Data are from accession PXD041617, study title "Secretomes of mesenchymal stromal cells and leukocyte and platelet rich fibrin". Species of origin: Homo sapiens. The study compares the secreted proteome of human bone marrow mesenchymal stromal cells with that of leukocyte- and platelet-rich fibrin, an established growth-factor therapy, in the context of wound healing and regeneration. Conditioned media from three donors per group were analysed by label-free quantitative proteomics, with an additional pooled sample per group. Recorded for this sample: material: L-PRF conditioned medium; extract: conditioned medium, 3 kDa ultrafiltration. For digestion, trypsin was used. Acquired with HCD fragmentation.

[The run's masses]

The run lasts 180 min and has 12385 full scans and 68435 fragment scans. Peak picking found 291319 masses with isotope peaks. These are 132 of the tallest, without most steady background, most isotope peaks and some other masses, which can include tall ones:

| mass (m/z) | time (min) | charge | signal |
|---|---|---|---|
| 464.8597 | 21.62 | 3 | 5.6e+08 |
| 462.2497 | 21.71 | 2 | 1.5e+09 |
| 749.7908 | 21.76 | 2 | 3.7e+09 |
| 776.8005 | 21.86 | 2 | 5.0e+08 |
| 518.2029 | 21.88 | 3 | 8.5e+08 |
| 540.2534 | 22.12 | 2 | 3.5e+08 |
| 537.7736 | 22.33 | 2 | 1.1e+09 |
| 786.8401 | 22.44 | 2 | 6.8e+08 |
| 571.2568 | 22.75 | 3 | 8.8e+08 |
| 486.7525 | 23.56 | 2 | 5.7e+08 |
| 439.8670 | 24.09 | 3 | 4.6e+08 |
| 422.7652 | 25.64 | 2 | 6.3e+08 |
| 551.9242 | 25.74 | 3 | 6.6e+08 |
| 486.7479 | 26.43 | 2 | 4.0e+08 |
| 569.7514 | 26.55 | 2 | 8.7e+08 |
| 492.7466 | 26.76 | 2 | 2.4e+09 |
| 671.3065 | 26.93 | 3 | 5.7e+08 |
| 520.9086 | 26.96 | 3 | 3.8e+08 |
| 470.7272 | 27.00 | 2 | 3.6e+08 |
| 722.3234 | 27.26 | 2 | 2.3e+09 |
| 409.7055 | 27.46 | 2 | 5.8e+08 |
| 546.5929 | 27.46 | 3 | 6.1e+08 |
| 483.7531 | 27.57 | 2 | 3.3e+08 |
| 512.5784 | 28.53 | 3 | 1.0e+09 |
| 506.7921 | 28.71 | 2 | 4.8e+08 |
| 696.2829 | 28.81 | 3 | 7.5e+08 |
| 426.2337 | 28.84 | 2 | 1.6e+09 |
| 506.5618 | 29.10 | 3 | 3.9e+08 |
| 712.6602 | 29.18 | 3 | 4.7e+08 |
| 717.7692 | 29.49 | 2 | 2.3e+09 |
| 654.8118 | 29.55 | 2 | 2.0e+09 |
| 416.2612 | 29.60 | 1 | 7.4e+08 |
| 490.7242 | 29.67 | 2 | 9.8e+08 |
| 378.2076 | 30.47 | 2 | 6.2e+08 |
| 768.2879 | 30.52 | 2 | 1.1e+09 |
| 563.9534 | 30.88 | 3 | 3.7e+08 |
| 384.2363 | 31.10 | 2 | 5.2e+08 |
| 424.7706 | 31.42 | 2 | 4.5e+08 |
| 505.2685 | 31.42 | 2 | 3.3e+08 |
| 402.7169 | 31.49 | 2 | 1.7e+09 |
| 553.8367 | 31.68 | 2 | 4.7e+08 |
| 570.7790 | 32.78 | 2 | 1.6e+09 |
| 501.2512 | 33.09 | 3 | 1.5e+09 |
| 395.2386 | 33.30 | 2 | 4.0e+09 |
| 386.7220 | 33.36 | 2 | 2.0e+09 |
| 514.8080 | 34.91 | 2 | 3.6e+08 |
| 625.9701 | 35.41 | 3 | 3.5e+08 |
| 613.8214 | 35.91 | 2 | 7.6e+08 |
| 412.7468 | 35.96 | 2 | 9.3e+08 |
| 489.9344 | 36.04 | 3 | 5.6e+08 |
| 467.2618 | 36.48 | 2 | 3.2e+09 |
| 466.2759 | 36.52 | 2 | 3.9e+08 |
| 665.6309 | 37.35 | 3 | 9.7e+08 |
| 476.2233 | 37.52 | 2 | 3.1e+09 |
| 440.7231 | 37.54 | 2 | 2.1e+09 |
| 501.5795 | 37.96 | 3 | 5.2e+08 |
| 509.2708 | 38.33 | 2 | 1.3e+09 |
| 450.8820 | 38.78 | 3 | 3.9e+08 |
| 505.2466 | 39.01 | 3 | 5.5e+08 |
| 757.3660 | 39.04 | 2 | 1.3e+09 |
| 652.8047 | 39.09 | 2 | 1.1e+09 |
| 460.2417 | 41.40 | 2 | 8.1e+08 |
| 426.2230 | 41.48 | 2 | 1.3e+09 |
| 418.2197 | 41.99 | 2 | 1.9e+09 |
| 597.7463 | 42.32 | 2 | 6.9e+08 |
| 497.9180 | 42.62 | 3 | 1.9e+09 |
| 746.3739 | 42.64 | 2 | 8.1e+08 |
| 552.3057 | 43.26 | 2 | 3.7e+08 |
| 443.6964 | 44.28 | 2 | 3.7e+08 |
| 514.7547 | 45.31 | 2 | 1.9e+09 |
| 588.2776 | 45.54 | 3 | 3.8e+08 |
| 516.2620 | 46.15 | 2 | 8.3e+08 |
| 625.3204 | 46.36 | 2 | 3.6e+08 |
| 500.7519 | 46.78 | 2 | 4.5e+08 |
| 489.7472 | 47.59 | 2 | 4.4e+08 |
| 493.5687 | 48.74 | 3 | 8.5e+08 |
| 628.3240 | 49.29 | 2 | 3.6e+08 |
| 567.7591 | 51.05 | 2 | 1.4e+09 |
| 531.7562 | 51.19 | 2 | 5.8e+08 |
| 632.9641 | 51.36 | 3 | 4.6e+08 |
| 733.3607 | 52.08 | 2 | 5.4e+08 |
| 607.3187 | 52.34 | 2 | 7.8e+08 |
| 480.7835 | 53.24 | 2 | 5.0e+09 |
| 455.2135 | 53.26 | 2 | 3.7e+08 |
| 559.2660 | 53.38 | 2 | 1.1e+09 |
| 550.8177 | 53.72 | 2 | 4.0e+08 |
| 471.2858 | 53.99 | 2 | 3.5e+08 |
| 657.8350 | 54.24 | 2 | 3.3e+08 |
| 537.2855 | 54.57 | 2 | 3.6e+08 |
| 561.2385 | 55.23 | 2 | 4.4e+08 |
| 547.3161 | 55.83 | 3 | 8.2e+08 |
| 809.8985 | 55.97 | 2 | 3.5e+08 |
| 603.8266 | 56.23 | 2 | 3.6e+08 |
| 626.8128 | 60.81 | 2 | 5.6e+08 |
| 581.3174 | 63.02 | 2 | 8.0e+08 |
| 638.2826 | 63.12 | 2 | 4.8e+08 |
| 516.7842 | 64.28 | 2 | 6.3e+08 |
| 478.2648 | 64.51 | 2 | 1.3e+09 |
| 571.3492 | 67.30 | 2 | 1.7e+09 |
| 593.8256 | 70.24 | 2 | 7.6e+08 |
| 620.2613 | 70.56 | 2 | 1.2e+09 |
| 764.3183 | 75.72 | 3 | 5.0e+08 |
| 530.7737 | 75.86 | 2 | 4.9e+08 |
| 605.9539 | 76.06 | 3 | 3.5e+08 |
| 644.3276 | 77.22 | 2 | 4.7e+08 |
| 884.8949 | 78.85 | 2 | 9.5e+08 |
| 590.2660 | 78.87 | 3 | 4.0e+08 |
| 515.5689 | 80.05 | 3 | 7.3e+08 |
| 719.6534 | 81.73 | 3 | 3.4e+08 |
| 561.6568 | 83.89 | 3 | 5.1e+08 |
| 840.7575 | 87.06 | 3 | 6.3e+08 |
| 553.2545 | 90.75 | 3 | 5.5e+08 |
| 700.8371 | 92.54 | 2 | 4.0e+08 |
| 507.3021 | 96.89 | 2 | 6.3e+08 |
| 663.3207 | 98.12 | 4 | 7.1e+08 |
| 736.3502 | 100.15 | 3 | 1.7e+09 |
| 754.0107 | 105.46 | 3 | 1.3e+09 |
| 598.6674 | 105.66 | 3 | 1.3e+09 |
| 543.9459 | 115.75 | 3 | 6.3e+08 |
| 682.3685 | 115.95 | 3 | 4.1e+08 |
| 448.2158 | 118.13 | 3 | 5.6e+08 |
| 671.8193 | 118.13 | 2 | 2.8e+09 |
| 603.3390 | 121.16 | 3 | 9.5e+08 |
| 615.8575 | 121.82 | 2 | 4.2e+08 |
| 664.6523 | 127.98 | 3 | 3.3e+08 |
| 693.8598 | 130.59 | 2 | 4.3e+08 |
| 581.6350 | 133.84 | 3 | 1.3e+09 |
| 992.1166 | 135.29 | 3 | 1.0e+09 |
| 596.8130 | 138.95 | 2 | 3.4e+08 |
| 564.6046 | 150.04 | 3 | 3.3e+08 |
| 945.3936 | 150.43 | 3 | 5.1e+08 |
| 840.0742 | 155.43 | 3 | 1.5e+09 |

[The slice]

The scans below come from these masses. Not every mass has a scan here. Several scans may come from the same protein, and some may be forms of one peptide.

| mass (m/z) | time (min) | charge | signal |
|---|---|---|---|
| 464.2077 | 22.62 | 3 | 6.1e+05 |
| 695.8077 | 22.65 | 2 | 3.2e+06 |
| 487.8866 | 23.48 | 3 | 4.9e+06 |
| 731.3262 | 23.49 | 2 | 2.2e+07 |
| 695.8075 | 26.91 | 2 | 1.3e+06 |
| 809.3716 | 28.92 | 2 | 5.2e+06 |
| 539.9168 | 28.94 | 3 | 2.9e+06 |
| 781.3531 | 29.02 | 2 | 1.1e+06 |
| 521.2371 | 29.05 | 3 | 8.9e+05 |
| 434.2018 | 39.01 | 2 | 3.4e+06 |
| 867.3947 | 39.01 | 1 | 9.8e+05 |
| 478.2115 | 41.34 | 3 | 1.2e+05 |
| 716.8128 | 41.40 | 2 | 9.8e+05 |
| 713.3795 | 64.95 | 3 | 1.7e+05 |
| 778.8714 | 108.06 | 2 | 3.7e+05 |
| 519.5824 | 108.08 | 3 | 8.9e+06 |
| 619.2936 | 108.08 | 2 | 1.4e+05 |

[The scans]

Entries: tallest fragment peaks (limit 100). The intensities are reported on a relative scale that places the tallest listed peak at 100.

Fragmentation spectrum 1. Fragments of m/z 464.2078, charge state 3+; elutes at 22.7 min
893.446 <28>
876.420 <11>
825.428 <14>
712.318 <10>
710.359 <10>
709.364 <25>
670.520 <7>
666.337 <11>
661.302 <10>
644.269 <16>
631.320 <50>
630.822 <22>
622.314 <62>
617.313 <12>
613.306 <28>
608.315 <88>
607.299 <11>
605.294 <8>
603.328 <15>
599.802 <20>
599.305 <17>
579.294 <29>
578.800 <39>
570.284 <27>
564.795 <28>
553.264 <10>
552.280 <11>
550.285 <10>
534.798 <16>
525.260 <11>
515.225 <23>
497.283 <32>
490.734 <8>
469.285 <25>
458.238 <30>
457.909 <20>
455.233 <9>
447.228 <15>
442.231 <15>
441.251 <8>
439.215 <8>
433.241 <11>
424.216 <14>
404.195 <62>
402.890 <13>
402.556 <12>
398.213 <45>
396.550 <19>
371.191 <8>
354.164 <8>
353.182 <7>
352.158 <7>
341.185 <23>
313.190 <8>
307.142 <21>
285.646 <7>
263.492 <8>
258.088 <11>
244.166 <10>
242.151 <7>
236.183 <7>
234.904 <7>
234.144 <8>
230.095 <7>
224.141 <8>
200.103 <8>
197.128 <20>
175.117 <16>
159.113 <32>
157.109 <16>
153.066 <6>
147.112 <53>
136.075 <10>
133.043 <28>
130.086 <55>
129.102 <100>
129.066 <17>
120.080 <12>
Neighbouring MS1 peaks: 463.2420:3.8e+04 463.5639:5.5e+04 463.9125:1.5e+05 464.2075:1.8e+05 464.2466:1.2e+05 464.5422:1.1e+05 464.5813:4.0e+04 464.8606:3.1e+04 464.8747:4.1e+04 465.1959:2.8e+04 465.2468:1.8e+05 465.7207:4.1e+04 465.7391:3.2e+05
Leading candidate: QLEAQC[+57.0215]QEPC[+57.0215]K (prob. 99%)
Labelled peaks: y1-H2O 129.102, y1-NH3 130.086, Imm-C(cam) 133.043, y1 147.112, b2-H2O 224.141, b2 242.151, y2 307.142, b3-H2O 353.182, b3-NH3 354.164, b3 371.191, y3 404.195, b4-H2O 424.216, b4 442.231, y4-H2O 515.225, b5-H2O 552.280, b5-NH3 553.264, b5 570.284, y5-NH3 644.269, y5 661.302, b6-H2O 712.318

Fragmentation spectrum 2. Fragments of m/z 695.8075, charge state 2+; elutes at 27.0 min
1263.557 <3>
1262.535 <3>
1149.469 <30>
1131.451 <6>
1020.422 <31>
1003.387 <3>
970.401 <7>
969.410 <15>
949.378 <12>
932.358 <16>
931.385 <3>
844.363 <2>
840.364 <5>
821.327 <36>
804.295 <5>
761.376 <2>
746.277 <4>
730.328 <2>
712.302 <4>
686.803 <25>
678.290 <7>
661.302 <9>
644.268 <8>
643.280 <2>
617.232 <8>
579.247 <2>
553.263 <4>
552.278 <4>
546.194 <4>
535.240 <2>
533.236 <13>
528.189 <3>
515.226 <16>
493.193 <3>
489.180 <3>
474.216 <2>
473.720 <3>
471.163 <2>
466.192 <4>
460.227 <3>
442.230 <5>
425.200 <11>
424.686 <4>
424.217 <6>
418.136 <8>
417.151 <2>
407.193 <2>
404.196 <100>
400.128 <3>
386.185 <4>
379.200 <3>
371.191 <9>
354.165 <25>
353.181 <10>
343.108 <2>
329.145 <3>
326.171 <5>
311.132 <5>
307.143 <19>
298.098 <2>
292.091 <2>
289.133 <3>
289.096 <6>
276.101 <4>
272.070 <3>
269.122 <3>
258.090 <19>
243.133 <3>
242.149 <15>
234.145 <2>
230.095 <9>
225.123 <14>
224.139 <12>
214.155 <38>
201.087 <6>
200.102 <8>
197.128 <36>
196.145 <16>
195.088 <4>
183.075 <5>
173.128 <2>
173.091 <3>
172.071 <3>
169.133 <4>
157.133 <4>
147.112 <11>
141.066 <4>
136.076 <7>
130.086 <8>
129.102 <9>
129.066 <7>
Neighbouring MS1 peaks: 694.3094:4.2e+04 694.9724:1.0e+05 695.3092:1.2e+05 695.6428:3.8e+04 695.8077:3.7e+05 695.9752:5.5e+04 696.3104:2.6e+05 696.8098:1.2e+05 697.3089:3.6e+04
Same neutral mass as scan 1, at another charge, but 4 min later. Recurring here: scan 1's b2, b3, b4, y1, y2, y3 and y5.
Leading candidate: QLEAQC[+57.0215]QEPC[+57.0215]K (prob. 99%)
Labelled peaks: y1-H2O 129.102, y1-NH3 130.086, y1 147.112, EA-CO internal 173.091, EA-H2O internal 183.075, AQ internal 200.102, EA internal 201.087, a2 214.155, b2-H2O 224.139, b2-NH3 225.123, PC[+57.0215]-CO internal 230.095, b2 242.149, LE internal 243.133, PC[+57.0215] internal 258.090, QC[+57.0215] internal 289.096, y2-H2O 289.133, y2 307.143, EAQ-H2O internal 311.132, EAQ internal 329.145, b3-H2O 353.181, b3-NH3 354.165, b3 371.191, y3-H2O 386.185, C[+57.0215]QE-H2O internal 400.128, y3 404.196, C[+57.0215]QE internal 418.136, b4-H2O 424.217, b4-NH3 425.200, b4 442.230, y7-H2O(2+) 466.192, y4-H2O 515.226, y4 533.236, QC[+57.0215]QE internal 546.194, b5-H2O 552.278, b5-NH3 553.263, y5-H2O 643.280, y5-NH3 644.268, y5 661.302, parent-H2O(2+) 686.803, b6-H2O 712.302, y6-NH3 804.295, y6 821.327, b7-H2O 840.364, y7-NH3 932.358, y7 949.378, b8-H2O 969.410, b8-NH3 970.401, y8-NH3 1003.387, y8 1020.422, y9-H2O 1131.451, y9 1149.469, y10 1262.535

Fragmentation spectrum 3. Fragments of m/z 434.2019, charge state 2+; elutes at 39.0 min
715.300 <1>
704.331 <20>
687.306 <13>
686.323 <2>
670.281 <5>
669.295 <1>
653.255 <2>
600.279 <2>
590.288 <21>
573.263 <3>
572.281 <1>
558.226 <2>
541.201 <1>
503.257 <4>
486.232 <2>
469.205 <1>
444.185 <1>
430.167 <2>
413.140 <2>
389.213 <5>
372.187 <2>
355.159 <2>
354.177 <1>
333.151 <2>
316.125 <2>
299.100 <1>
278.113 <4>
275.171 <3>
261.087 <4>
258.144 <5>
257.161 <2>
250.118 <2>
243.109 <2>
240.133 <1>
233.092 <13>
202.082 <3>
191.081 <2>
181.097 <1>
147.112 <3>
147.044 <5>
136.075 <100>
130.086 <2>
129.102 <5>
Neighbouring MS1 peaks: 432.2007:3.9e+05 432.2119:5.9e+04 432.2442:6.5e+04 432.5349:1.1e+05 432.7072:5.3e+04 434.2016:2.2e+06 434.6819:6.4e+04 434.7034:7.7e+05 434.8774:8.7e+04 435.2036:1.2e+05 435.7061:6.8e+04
Leading candidate: YNSNNQK (prob. 99%)
Labelled peaks: y1-H2O 129.102, y1-NH3 130.086, Imm-Y 136.075, y1 147.112, NS internal 202.082, NQ internal 243.109, a2 250.118, y2-H2O 257.161, y2-NH3 258.144, b2-NH3 261.087, y2 275.171, b2 278.113, NSN internal 316.125, y3-NH3 372.187, y3 389.213, NSNN internal 430.167, SNNQ internal 444.185, y4-NH3 486.232, y4 503.257, y5-H2O 572.281, y5-NH3 573.263, y5 590.288, y6-H2O 686.323, y6-NH3 687.306, y6 704.331

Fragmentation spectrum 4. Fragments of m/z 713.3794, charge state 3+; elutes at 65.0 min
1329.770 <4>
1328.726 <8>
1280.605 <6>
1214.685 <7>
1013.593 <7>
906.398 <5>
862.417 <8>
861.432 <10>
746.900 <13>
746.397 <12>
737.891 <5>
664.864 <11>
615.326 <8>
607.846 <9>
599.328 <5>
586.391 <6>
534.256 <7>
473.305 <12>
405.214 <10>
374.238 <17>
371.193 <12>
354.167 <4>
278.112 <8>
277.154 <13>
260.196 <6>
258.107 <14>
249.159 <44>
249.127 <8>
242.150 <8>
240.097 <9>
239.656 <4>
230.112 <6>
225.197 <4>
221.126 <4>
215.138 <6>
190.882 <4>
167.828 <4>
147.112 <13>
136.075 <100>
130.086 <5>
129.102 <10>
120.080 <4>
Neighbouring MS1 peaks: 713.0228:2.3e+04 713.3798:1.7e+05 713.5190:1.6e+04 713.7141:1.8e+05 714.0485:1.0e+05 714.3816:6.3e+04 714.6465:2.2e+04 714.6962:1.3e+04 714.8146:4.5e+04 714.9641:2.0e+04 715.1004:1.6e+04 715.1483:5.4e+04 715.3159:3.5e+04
Leading candidate: YLQEIYNSNNQK[+57.0215]IVNLK (prob. 70%)
Labelled peaks: y1-H2O 129.102, y1-NH3 130.086, Imm-Y 136.075, y1 147.112, QE-CO internal 230.112, QE-H2O internal 240.097, LQ internal 242.150, a2 249.159, QE internal 258.107, y2 260.196, b2 277.154, YN internal 278.112, LQE internal 371.193, y3 374.238, b3 405.214, y4 473.305, b4 534.256, y5 586.391, y10-NH3(2+) 599.328, y10(2+) 607.846, y11(2+) 664.864, y12-NH3(2+) 737.891, y12(2+) 746.397, y12(2+) M+1 746.900, y8 1013.593, y10 1214.685, y11 1328.726

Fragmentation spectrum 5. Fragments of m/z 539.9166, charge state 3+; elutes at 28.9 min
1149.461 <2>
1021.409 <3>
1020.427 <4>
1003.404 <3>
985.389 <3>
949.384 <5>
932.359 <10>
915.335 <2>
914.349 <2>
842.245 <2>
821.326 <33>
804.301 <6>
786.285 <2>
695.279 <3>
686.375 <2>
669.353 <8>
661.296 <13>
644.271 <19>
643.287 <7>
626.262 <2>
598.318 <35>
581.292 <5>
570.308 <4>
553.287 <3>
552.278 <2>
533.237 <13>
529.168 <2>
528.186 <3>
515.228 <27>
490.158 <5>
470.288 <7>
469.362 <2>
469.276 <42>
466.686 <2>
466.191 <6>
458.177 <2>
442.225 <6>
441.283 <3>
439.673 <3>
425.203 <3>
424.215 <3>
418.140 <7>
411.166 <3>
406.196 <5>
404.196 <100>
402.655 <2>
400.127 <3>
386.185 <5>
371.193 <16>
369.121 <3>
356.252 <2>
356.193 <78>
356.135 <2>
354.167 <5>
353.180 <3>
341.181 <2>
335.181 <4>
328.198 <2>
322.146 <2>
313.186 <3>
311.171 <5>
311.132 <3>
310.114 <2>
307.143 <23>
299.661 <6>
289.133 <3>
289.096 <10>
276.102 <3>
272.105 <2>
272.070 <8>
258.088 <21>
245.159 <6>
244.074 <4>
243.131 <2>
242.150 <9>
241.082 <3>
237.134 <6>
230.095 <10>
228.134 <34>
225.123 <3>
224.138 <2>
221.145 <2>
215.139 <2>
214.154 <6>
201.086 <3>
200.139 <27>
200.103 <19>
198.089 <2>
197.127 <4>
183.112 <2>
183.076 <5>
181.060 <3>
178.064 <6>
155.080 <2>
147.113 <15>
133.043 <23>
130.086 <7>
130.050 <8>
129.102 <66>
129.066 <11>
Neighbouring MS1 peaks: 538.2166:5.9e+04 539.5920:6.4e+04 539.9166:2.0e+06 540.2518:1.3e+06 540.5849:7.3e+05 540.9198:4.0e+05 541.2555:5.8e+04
Relative to scan 1, this peptide measures about 227.13 Da heavier. Shared peaks include that scan's y1, y2, y3 and y5. Moved by the same mass: that scan's b2 to 469.276 (b4 here), b3 to 598.318 (b5 here), b4 to 669.353 (b6 here).
Leading candidate: [+57.0215]-VAQLEAQC[+57.0215]QEPC[+57.0215]K (prob. 75%)
Labelled peaks: a1 129.102, y1-NH3 130.086, Imm-C(cam) 133.043, y1 147.113, EA-H2O internal 183.076, AQ internal 200.103, a2 200.139, EA internal 201.086, QL-CO internal 214.154, LE-CO internal 215.139, LE-H2O internal 225.123, b2 228.134, PC[+57.0215]-CO internal 230.095, QL internal 242.150, LE internal 243.131, PC[+57.0215] internal 258.088, QC[+57.0215] internal 289.096, y2-H2O 289.133, y2 307.143, AQL internal 313.186, y5-H2O(2+) 322.146, a3 328.198, QLE-H2O internal 353.180, b3 356.193, QLE internal 371.193, y3-H2O 386.185, C[+57.0215]QE-H2O internal 400.127, y6-NH3(2+) 402.655, y3 404.196, y6(2+) 411.166, C[+57.0215]QE internal 418.140, a4 441.283, y7-H2O(2+) 466.191, y7-NH3(2+) 466.686, b4 469.276, y4-H2O 515.228, y4 533.237, b5-NH3 581.292, b5 598.318, y5-H2O 643.287, y5-NH3 644.271, y5 661.296, b6 669.353, y6-NH3 804.301, y6 821.326, y7-NH3 932.359, y7 949.384, y8-NH3 1003.404, y8 1020.427, y9 1149.461

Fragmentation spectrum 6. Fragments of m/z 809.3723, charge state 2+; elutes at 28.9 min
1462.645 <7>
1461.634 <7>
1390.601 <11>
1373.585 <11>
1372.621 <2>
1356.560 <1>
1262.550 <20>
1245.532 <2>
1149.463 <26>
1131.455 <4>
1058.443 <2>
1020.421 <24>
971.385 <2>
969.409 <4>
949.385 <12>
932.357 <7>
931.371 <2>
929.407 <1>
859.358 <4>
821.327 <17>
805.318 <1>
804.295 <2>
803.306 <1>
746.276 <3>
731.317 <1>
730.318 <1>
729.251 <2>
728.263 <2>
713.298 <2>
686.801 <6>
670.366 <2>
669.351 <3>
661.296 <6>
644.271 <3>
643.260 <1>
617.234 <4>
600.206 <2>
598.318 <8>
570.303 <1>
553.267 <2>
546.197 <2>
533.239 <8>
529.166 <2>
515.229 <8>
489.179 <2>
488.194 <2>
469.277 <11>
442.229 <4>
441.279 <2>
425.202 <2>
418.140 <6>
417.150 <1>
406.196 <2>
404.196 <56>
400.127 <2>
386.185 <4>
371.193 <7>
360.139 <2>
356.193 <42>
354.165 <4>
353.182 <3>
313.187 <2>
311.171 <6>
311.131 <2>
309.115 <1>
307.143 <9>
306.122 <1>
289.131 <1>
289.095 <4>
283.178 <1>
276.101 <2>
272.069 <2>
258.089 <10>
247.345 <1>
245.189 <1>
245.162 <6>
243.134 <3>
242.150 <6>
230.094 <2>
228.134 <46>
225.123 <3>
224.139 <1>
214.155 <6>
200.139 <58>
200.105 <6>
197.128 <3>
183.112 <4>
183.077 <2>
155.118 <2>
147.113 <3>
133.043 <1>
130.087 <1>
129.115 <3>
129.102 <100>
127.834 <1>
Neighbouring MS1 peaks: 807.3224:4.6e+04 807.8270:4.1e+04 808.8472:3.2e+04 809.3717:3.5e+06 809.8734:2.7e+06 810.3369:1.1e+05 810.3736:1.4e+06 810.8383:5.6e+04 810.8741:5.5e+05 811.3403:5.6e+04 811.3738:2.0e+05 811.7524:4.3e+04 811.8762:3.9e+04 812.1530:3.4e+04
Against scan 1, this peptide measures about 227.13 Da heavier. The peaks in common include scan 1's y1, y2, y3 and y5. Shifted by that mass: that scan's b2 to 469.277 (b4 here), b3 to 598.318 (b5 here), b4 to 669.351 (b6 here).
Leading candidate: [+57.0215]-VAQLEAQC[+57.0215]QEPC[+57.0215]K (prob. 90%)
Labelled peaks: a1 129.102, y1-NH3 130.087, Imm-C(cam) 133.043, y1 147.113, a2 200.139, QL-CO internal 214.155, LE-H2O internal 225.123, b2 228.134, PC[+57.0215]-CO internal 230.094, QL internal 242.150, LE internal 243.134, PC[+57.0215] internal 258.089, QC[+57.0215] internal 289.095, y2-H2O 289.131, y2 307.143, AQL internal 313.187, QLE-H2O internal 353.182, b3 356.193, QLE internal 371.193, y3-H2O 386.185, C[+57.0215]QE-H2O internal 400.127, y3 404.196, C[+57.0215]QE internal 418.140, a4 441.279, AQLE internal 442.229, b4 469.277, AQC[+57.0215]Q internal 488.194, EAQC[+57.0215] internal 489.179, y4-H2O 515.229, y4 533.239, QC[+57.0215]QE internal 546.197, b5 598.318, y5-NH3 644.271, y5 661.296, b6 669.351, y11-H2O(2+) 686.801, y6-NH3 804.295, y6 821.327, y7-H2O 931.371, y7-NH3 932.357, y7 949.385, y8 1020.421, y9-H2O 1131.455, y9 1149.463, y10-NH3 1245.532, y10 1262.550, y11-NH3 1373.585, y11 1390.601, y12 1461.634, y12 M+1 1462.645

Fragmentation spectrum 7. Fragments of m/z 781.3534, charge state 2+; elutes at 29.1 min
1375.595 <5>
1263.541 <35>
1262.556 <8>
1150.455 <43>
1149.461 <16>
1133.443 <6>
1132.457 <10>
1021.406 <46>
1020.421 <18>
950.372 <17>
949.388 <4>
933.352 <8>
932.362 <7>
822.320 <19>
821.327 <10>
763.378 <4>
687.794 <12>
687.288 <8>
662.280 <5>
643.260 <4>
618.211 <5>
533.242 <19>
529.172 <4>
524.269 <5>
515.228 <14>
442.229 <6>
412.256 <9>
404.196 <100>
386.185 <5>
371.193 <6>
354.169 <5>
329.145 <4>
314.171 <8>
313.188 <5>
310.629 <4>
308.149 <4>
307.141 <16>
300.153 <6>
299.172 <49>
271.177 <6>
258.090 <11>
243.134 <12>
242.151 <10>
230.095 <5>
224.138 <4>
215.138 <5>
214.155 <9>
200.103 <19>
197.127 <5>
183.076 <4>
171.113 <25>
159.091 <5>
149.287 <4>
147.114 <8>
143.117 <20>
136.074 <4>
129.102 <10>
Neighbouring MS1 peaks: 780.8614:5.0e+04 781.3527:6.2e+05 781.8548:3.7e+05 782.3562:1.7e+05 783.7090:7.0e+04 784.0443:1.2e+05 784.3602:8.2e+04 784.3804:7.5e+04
Compared with scan 6, the neutral mass is about 56.04 Da lighter. The peaks in common include that scan's y1, y2, y3 and y4.
Leading candidate: VAQLEAQC[+57.0215]Q[+0.9840]EPC[+57.0215]K (prob. 95%)
Labelled peaks: y1-H2O 129.102, a2 143.117, y1 147.114, b2 171.113, AQ internal 200.103, QL-CO internal 214.155, LE-CO internal 215.138, PC[+57.0215]-CO internal 230.095, QL internal 242.151, LE internal 243.134, PC[+57.0215] internal 258.090, a3 271.177, b3 299.172, y2 307.141, AQL internal 313.188, LEA internal 314.171, EAQ internal 329.145, QLE internal 371.193, y3-H2O 386.185, y3 404.196, b4 412.256, AQLE internal 442.229, y4-H2O 515.228, b5-NH3 524.269, y4 533.242, y5 662.280, y11-H2O(2+) 687.288, y11-NH3(2+) 687.794, y6 822.320, y7-H2O 932.362, y7-NH3 933.352, y7 950.372, y8 1021.406, y9-H2O 1132.457, y9-NH3 1133.443, y9 1150.455, y10 1263.541

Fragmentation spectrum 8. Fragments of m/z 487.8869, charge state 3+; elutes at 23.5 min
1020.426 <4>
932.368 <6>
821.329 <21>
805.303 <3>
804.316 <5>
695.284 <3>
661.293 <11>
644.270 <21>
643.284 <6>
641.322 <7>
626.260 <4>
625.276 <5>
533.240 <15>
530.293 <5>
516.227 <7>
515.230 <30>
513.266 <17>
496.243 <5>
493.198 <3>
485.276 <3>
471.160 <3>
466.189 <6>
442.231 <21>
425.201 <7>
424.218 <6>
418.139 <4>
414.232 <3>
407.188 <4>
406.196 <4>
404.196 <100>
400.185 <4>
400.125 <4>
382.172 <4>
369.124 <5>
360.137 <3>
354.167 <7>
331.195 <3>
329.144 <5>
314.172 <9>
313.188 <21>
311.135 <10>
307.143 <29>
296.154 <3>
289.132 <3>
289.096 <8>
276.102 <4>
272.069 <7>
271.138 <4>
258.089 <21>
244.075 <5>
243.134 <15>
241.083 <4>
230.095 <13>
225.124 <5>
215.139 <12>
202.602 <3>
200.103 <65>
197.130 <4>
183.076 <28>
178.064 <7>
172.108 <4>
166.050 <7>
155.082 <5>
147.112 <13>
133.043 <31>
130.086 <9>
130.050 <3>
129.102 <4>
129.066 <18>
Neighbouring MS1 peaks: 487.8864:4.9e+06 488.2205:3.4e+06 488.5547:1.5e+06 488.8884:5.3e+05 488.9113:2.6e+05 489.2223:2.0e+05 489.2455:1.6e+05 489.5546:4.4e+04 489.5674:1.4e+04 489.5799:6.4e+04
Against scan 1, the neutral mass is about 71.04 Da heavier. Shared peaks include scan 1's y1, y2, y3 and y5. Shifted by that mass: scan 1's b2 to 313.188 (b3 here), b3 to 442.231 (b4 here), b4 to 513.266 (b5 here), b5 to 641.322 (b6 here).
Leading candidate: AQLEAQC[+57.0215]QEPC[+57.0215]K (prob. 99%)
Labelled peaks: y1-H2O 129.102, y1-NH3 130.086, Imm-C(cam) 133.043, y1 147.112, a2 172.108, b2-NH3 183.076, b2 200.103, y3(2+) 202.602, LE-CO internal 215.139, LE-H2O internal 225.124, PC[+57.0215]-CO internal 230.095, LE internal 243.134, PC[+57.0215] internal 258.089, QC[+57.0215] internal 289.096, y2-H2O 289.132, y2 307.143, EAQ-H2O internal 311.135, b3 313.188, LEA internal 314.172, EAQ internal 329.144, y3 404.196, a4 414.232, C[+57.0215]QE internal 418.139, b4-H2O 424.218, b4-NH3 425.201, b4 442.231, y7-H2O(2+) 466.189, a5 485.276, b5-NH3 496.243, b5 513.266, y4-H2O 515.230, y4 533.240, b6 641.322, y5-H2O 643.284, y5-NH3 644.270, y5 661.293, y6 821.329, y7-NH3 932.368, y8 1020.426

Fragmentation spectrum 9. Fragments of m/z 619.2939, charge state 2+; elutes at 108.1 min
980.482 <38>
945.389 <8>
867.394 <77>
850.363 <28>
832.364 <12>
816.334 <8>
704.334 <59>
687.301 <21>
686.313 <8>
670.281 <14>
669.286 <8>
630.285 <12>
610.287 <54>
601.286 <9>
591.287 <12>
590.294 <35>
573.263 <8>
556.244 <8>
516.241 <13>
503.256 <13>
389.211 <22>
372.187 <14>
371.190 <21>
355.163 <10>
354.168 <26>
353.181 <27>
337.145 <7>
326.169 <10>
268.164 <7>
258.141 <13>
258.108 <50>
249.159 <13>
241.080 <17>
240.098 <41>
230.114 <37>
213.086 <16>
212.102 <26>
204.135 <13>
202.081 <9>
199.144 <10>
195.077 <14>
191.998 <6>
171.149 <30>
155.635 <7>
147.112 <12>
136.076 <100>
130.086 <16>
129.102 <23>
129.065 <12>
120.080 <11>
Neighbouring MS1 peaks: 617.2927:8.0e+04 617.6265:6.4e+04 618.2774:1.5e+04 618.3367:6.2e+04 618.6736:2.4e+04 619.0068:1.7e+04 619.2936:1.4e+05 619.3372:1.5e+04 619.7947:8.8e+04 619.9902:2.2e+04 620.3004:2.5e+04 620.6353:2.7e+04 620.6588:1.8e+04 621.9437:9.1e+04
Against scan 3, the neutral mass is about 370.18 Da heavier. Recurring here: scan 3's y1, y3, y4, y5 and y6.
Leading candidate: QEIYNSNNQK (prob. 99%)
Labelled peaks: y1-H2O 129.102, y1-NH3 130.086, Imm-Y 136.076, y1 147.112, NS internal 202.081, a2 230.114, b2-H2O 240.098, b2-NH3 241.080, b2 258.108, y2-NH3 258.141, b3-H2O 353.181, b3-NH3 354.168, b3 371.190, y3-NH3 372.187, y3 389.211, y4 503.256, b4-H2O 516.241, y5-NH3 573.263, y5 590.294, parent-H2O(2+) 610.287, b5-H2O 630.285, y6-H2O 686.313, y6-NH3 687.301, y6 704.334, y7-NH3 850.363, y7 867.394, b8-H2O 945.389, y8 980.482

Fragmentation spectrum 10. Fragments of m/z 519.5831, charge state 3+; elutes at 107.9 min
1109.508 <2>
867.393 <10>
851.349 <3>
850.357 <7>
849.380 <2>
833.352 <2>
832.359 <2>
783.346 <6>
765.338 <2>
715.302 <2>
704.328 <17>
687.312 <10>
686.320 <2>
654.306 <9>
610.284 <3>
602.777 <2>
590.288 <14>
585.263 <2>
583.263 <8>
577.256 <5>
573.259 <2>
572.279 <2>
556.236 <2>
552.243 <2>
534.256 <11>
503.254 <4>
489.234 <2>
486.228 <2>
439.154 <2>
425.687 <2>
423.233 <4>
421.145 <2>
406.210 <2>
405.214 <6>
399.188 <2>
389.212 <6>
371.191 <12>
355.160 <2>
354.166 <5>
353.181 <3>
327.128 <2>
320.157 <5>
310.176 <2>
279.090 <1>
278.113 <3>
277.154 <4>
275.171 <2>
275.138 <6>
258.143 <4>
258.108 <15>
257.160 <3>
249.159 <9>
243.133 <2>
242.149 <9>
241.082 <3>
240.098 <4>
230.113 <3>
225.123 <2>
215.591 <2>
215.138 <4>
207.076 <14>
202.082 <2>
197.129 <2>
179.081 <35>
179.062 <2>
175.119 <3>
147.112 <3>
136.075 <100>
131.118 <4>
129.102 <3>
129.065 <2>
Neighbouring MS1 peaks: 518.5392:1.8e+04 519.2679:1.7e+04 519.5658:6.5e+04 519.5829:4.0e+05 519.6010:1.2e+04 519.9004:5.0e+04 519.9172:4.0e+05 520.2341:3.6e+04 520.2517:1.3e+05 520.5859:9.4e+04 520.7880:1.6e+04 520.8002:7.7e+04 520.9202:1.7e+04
Against scan 9, the neutral mass is about 319.15 Da heavier. The two peak together, so the shorter may have broken off the longer in the ion source. Recurring here: scan 9's y1, y3, y4, y5, y6 and y7. Moved by the same mass: scan 9's b2 to 577.256 (b4 here).
Leading candidate: [+43.0058]-YLQEIYNSNNQK (prob. 85%)
Labelled peaks: y1-H2O 129.102, Imm-Y 136.075, y1 147.112, a1 179.081, NS internal 202.082, b1 207.076, EI-CO internal 215.138, EI-H2O internal 225.123, QE-CO internal 230.113, QE-H2O internal 240.098, LQ internal 242.149, EI internal 243.133, IY-CO internal 249.159, y2-H2O 257.160, QE internal 258.108, y2-NH3 258.143, y2 275.171, IY internal 277.154, YN internal 278.113, b2 320.157, LQE-H2O internal 353.181, LQE internal 371.191, y3 389.212, y7-NH3(2+) 425.687, y4-NH3 486.228, y4 503.254, QEIY internal 534.256, y5-H2O 572.279, y5-NH3 573.259, b4 577.256, y5 590.288, y10-H2O(2+) 610.284, y6-H2O 686.320, y6-NH3 687.312, y6 704.328, y7-H2O 849.380, y7-NH3 850.357, y7 867.393, y9 1109.508

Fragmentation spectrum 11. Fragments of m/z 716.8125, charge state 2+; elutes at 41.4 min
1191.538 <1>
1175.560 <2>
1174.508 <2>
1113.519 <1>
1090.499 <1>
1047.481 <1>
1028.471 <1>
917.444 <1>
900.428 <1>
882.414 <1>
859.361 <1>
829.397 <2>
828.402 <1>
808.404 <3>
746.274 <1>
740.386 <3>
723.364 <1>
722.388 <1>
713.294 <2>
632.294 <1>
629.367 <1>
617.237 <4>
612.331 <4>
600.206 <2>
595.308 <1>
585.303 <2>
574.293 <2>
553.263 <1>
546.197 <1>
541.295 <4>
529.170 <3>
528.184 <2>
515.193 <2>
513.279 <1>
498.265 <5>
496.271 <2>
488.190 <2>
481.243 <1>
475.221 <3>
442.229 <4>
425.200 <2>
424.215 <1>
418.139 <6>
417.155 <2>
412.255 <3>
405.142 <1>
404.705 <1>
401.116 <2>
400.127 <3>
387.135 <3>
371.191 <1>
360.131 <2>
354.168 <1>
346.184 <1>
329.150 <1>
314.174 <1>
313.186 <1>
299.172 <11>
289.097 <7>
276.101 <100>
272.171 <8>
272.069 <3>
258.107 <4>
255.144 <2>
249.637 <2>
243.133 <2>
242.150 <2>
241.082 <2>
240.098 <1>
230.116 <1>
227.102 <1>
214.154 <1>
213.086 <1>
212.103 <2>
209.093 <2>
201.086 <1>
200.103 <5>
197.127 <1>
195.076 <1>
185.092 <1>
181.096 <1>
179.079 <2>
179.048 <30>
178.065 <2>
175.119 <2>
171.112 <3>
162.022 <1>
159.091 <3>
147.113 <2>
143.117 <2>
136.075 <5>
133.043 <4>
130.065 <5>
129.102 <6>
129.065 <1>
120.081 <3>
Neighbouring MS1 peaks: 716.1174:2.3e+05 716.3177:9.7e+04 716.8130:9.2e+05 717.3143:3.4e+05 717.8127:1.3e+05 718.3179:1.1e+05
Against scan 7, the neutral mass is about 129.08 Da lighter. Recurring here: that scan's b2, b3 and b4.
Leading candidate: VAQLEAQC[+57.0215]QEPC[+57.0215] (prob. 99%)
Labelled peaks: Imm-C(cam) 133.043, a2 143.117, b2 171.112, y1 179.048, AQ internal 200.103, EA internal 201.086, EP-H2O internal 209.093, QL-CO internal 214.154, EP internal 227.102, QE-H2O internal 240.098, QL internal 242.150, LE internal 243.133, QE internal 258.107, y2 276.101, QC[+57.0215] internal 289.097, b3 299.172, AQL internal 313.186, AQC[+57.0215] internal 360.131, QLE internal 371.191, y3-H2O 387.135, C[+57.0215]QE-H2O internal 400.127, y3 405.142, b4 412.255, QC[+57.0215]Q internal 417.155, C[+57.0215]QE internal 418.139, AQLE internal 442.229, AQC[+57.0215]Q internal 488.190, y4-H2O 515.193, b5 541.295, QC[+57.0215]QE internal 546.197, b6-NH3 595.308, b6 612.331, b7-H2O 722.388, b7-NH3 723.364, b7 740.386, b8-H2O 882.414, b8 900.428, b9 1028.471

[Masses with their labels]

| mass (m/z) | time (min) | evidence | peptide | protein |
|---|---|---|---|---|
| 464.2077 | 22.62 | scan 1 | QLEAQC[+57.0215]QEPC[+57.0215]K | FGG |
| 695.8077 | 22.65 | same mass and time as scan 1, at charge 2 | QLEAQC[+57.0215]QEPC[+57.0215]K | FGG |
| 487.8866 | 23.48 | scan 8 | AQLEAQC[+57.0215]QEPC[+57.0215]K | FGG |
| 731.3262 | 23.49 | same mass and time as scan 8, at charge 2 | AQLEAQC[+57.0215]QEPC[+57.0215]K | FGG |
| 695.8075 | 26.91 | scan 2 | QLEAQC[+57.0215]QEPC[+57.0215]K | FGG |
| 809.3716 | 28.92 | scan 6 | [+57.0215]-VAQLEAQC[+57.0215]QEPC[+57.0215]K | FGG |
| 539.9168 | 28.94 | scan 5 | [+57.0215]-VAQLEAQC[+57.0215]QEPC[+57.0215]K (uncertain) | FGG, if the peptide is right |
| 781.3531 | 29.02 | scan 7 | VAQLEAQC[+57.0215]Q[+0.9840]EPC[+57.0215]K | FGG |
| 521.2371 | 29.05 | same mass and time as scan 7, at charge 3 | VAQLEAQC[+57.0215]Q[+0.9840]EPC[+57.0215]K | FGG |
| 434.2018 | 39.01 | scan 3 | YNSNNQK | FGG |
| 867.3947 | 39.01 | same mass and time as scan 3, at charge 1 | YNSNNQK | FGG |
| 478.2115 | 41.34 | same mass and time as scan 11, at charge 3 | VAQLEAQC[+57.0215]QEPC[+57.0215] | FGG |
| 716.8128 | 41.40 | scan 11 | VAQLEAQC[+57.0215]QEPC[+57.0215] | FGG |
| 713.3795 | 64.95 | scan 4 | YLQEIYNSNNQK[+57.0215]IVNLK (uncertain) | FGG, if the peptide is right |
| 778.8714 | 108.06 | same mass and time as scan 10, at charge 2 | [+43.0058]-YLQEIYNSNNQK | FGG |
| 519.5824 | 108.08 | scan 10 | [+43.0058]-YLQEIYNSNNQK | FGG |
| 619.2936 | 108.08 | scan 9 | QEIYNSNNQK | FGG |

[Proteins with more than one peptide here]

- Scans 1, 2, 3, 6, 7, 8, 9, 10 and 11: 7 peptides of Fibrinogen gamma chain (FGG, P02679). These scans cover residues 135-146 and 154-166 of its 453 residues. Scans 4 and 5 may belong here too.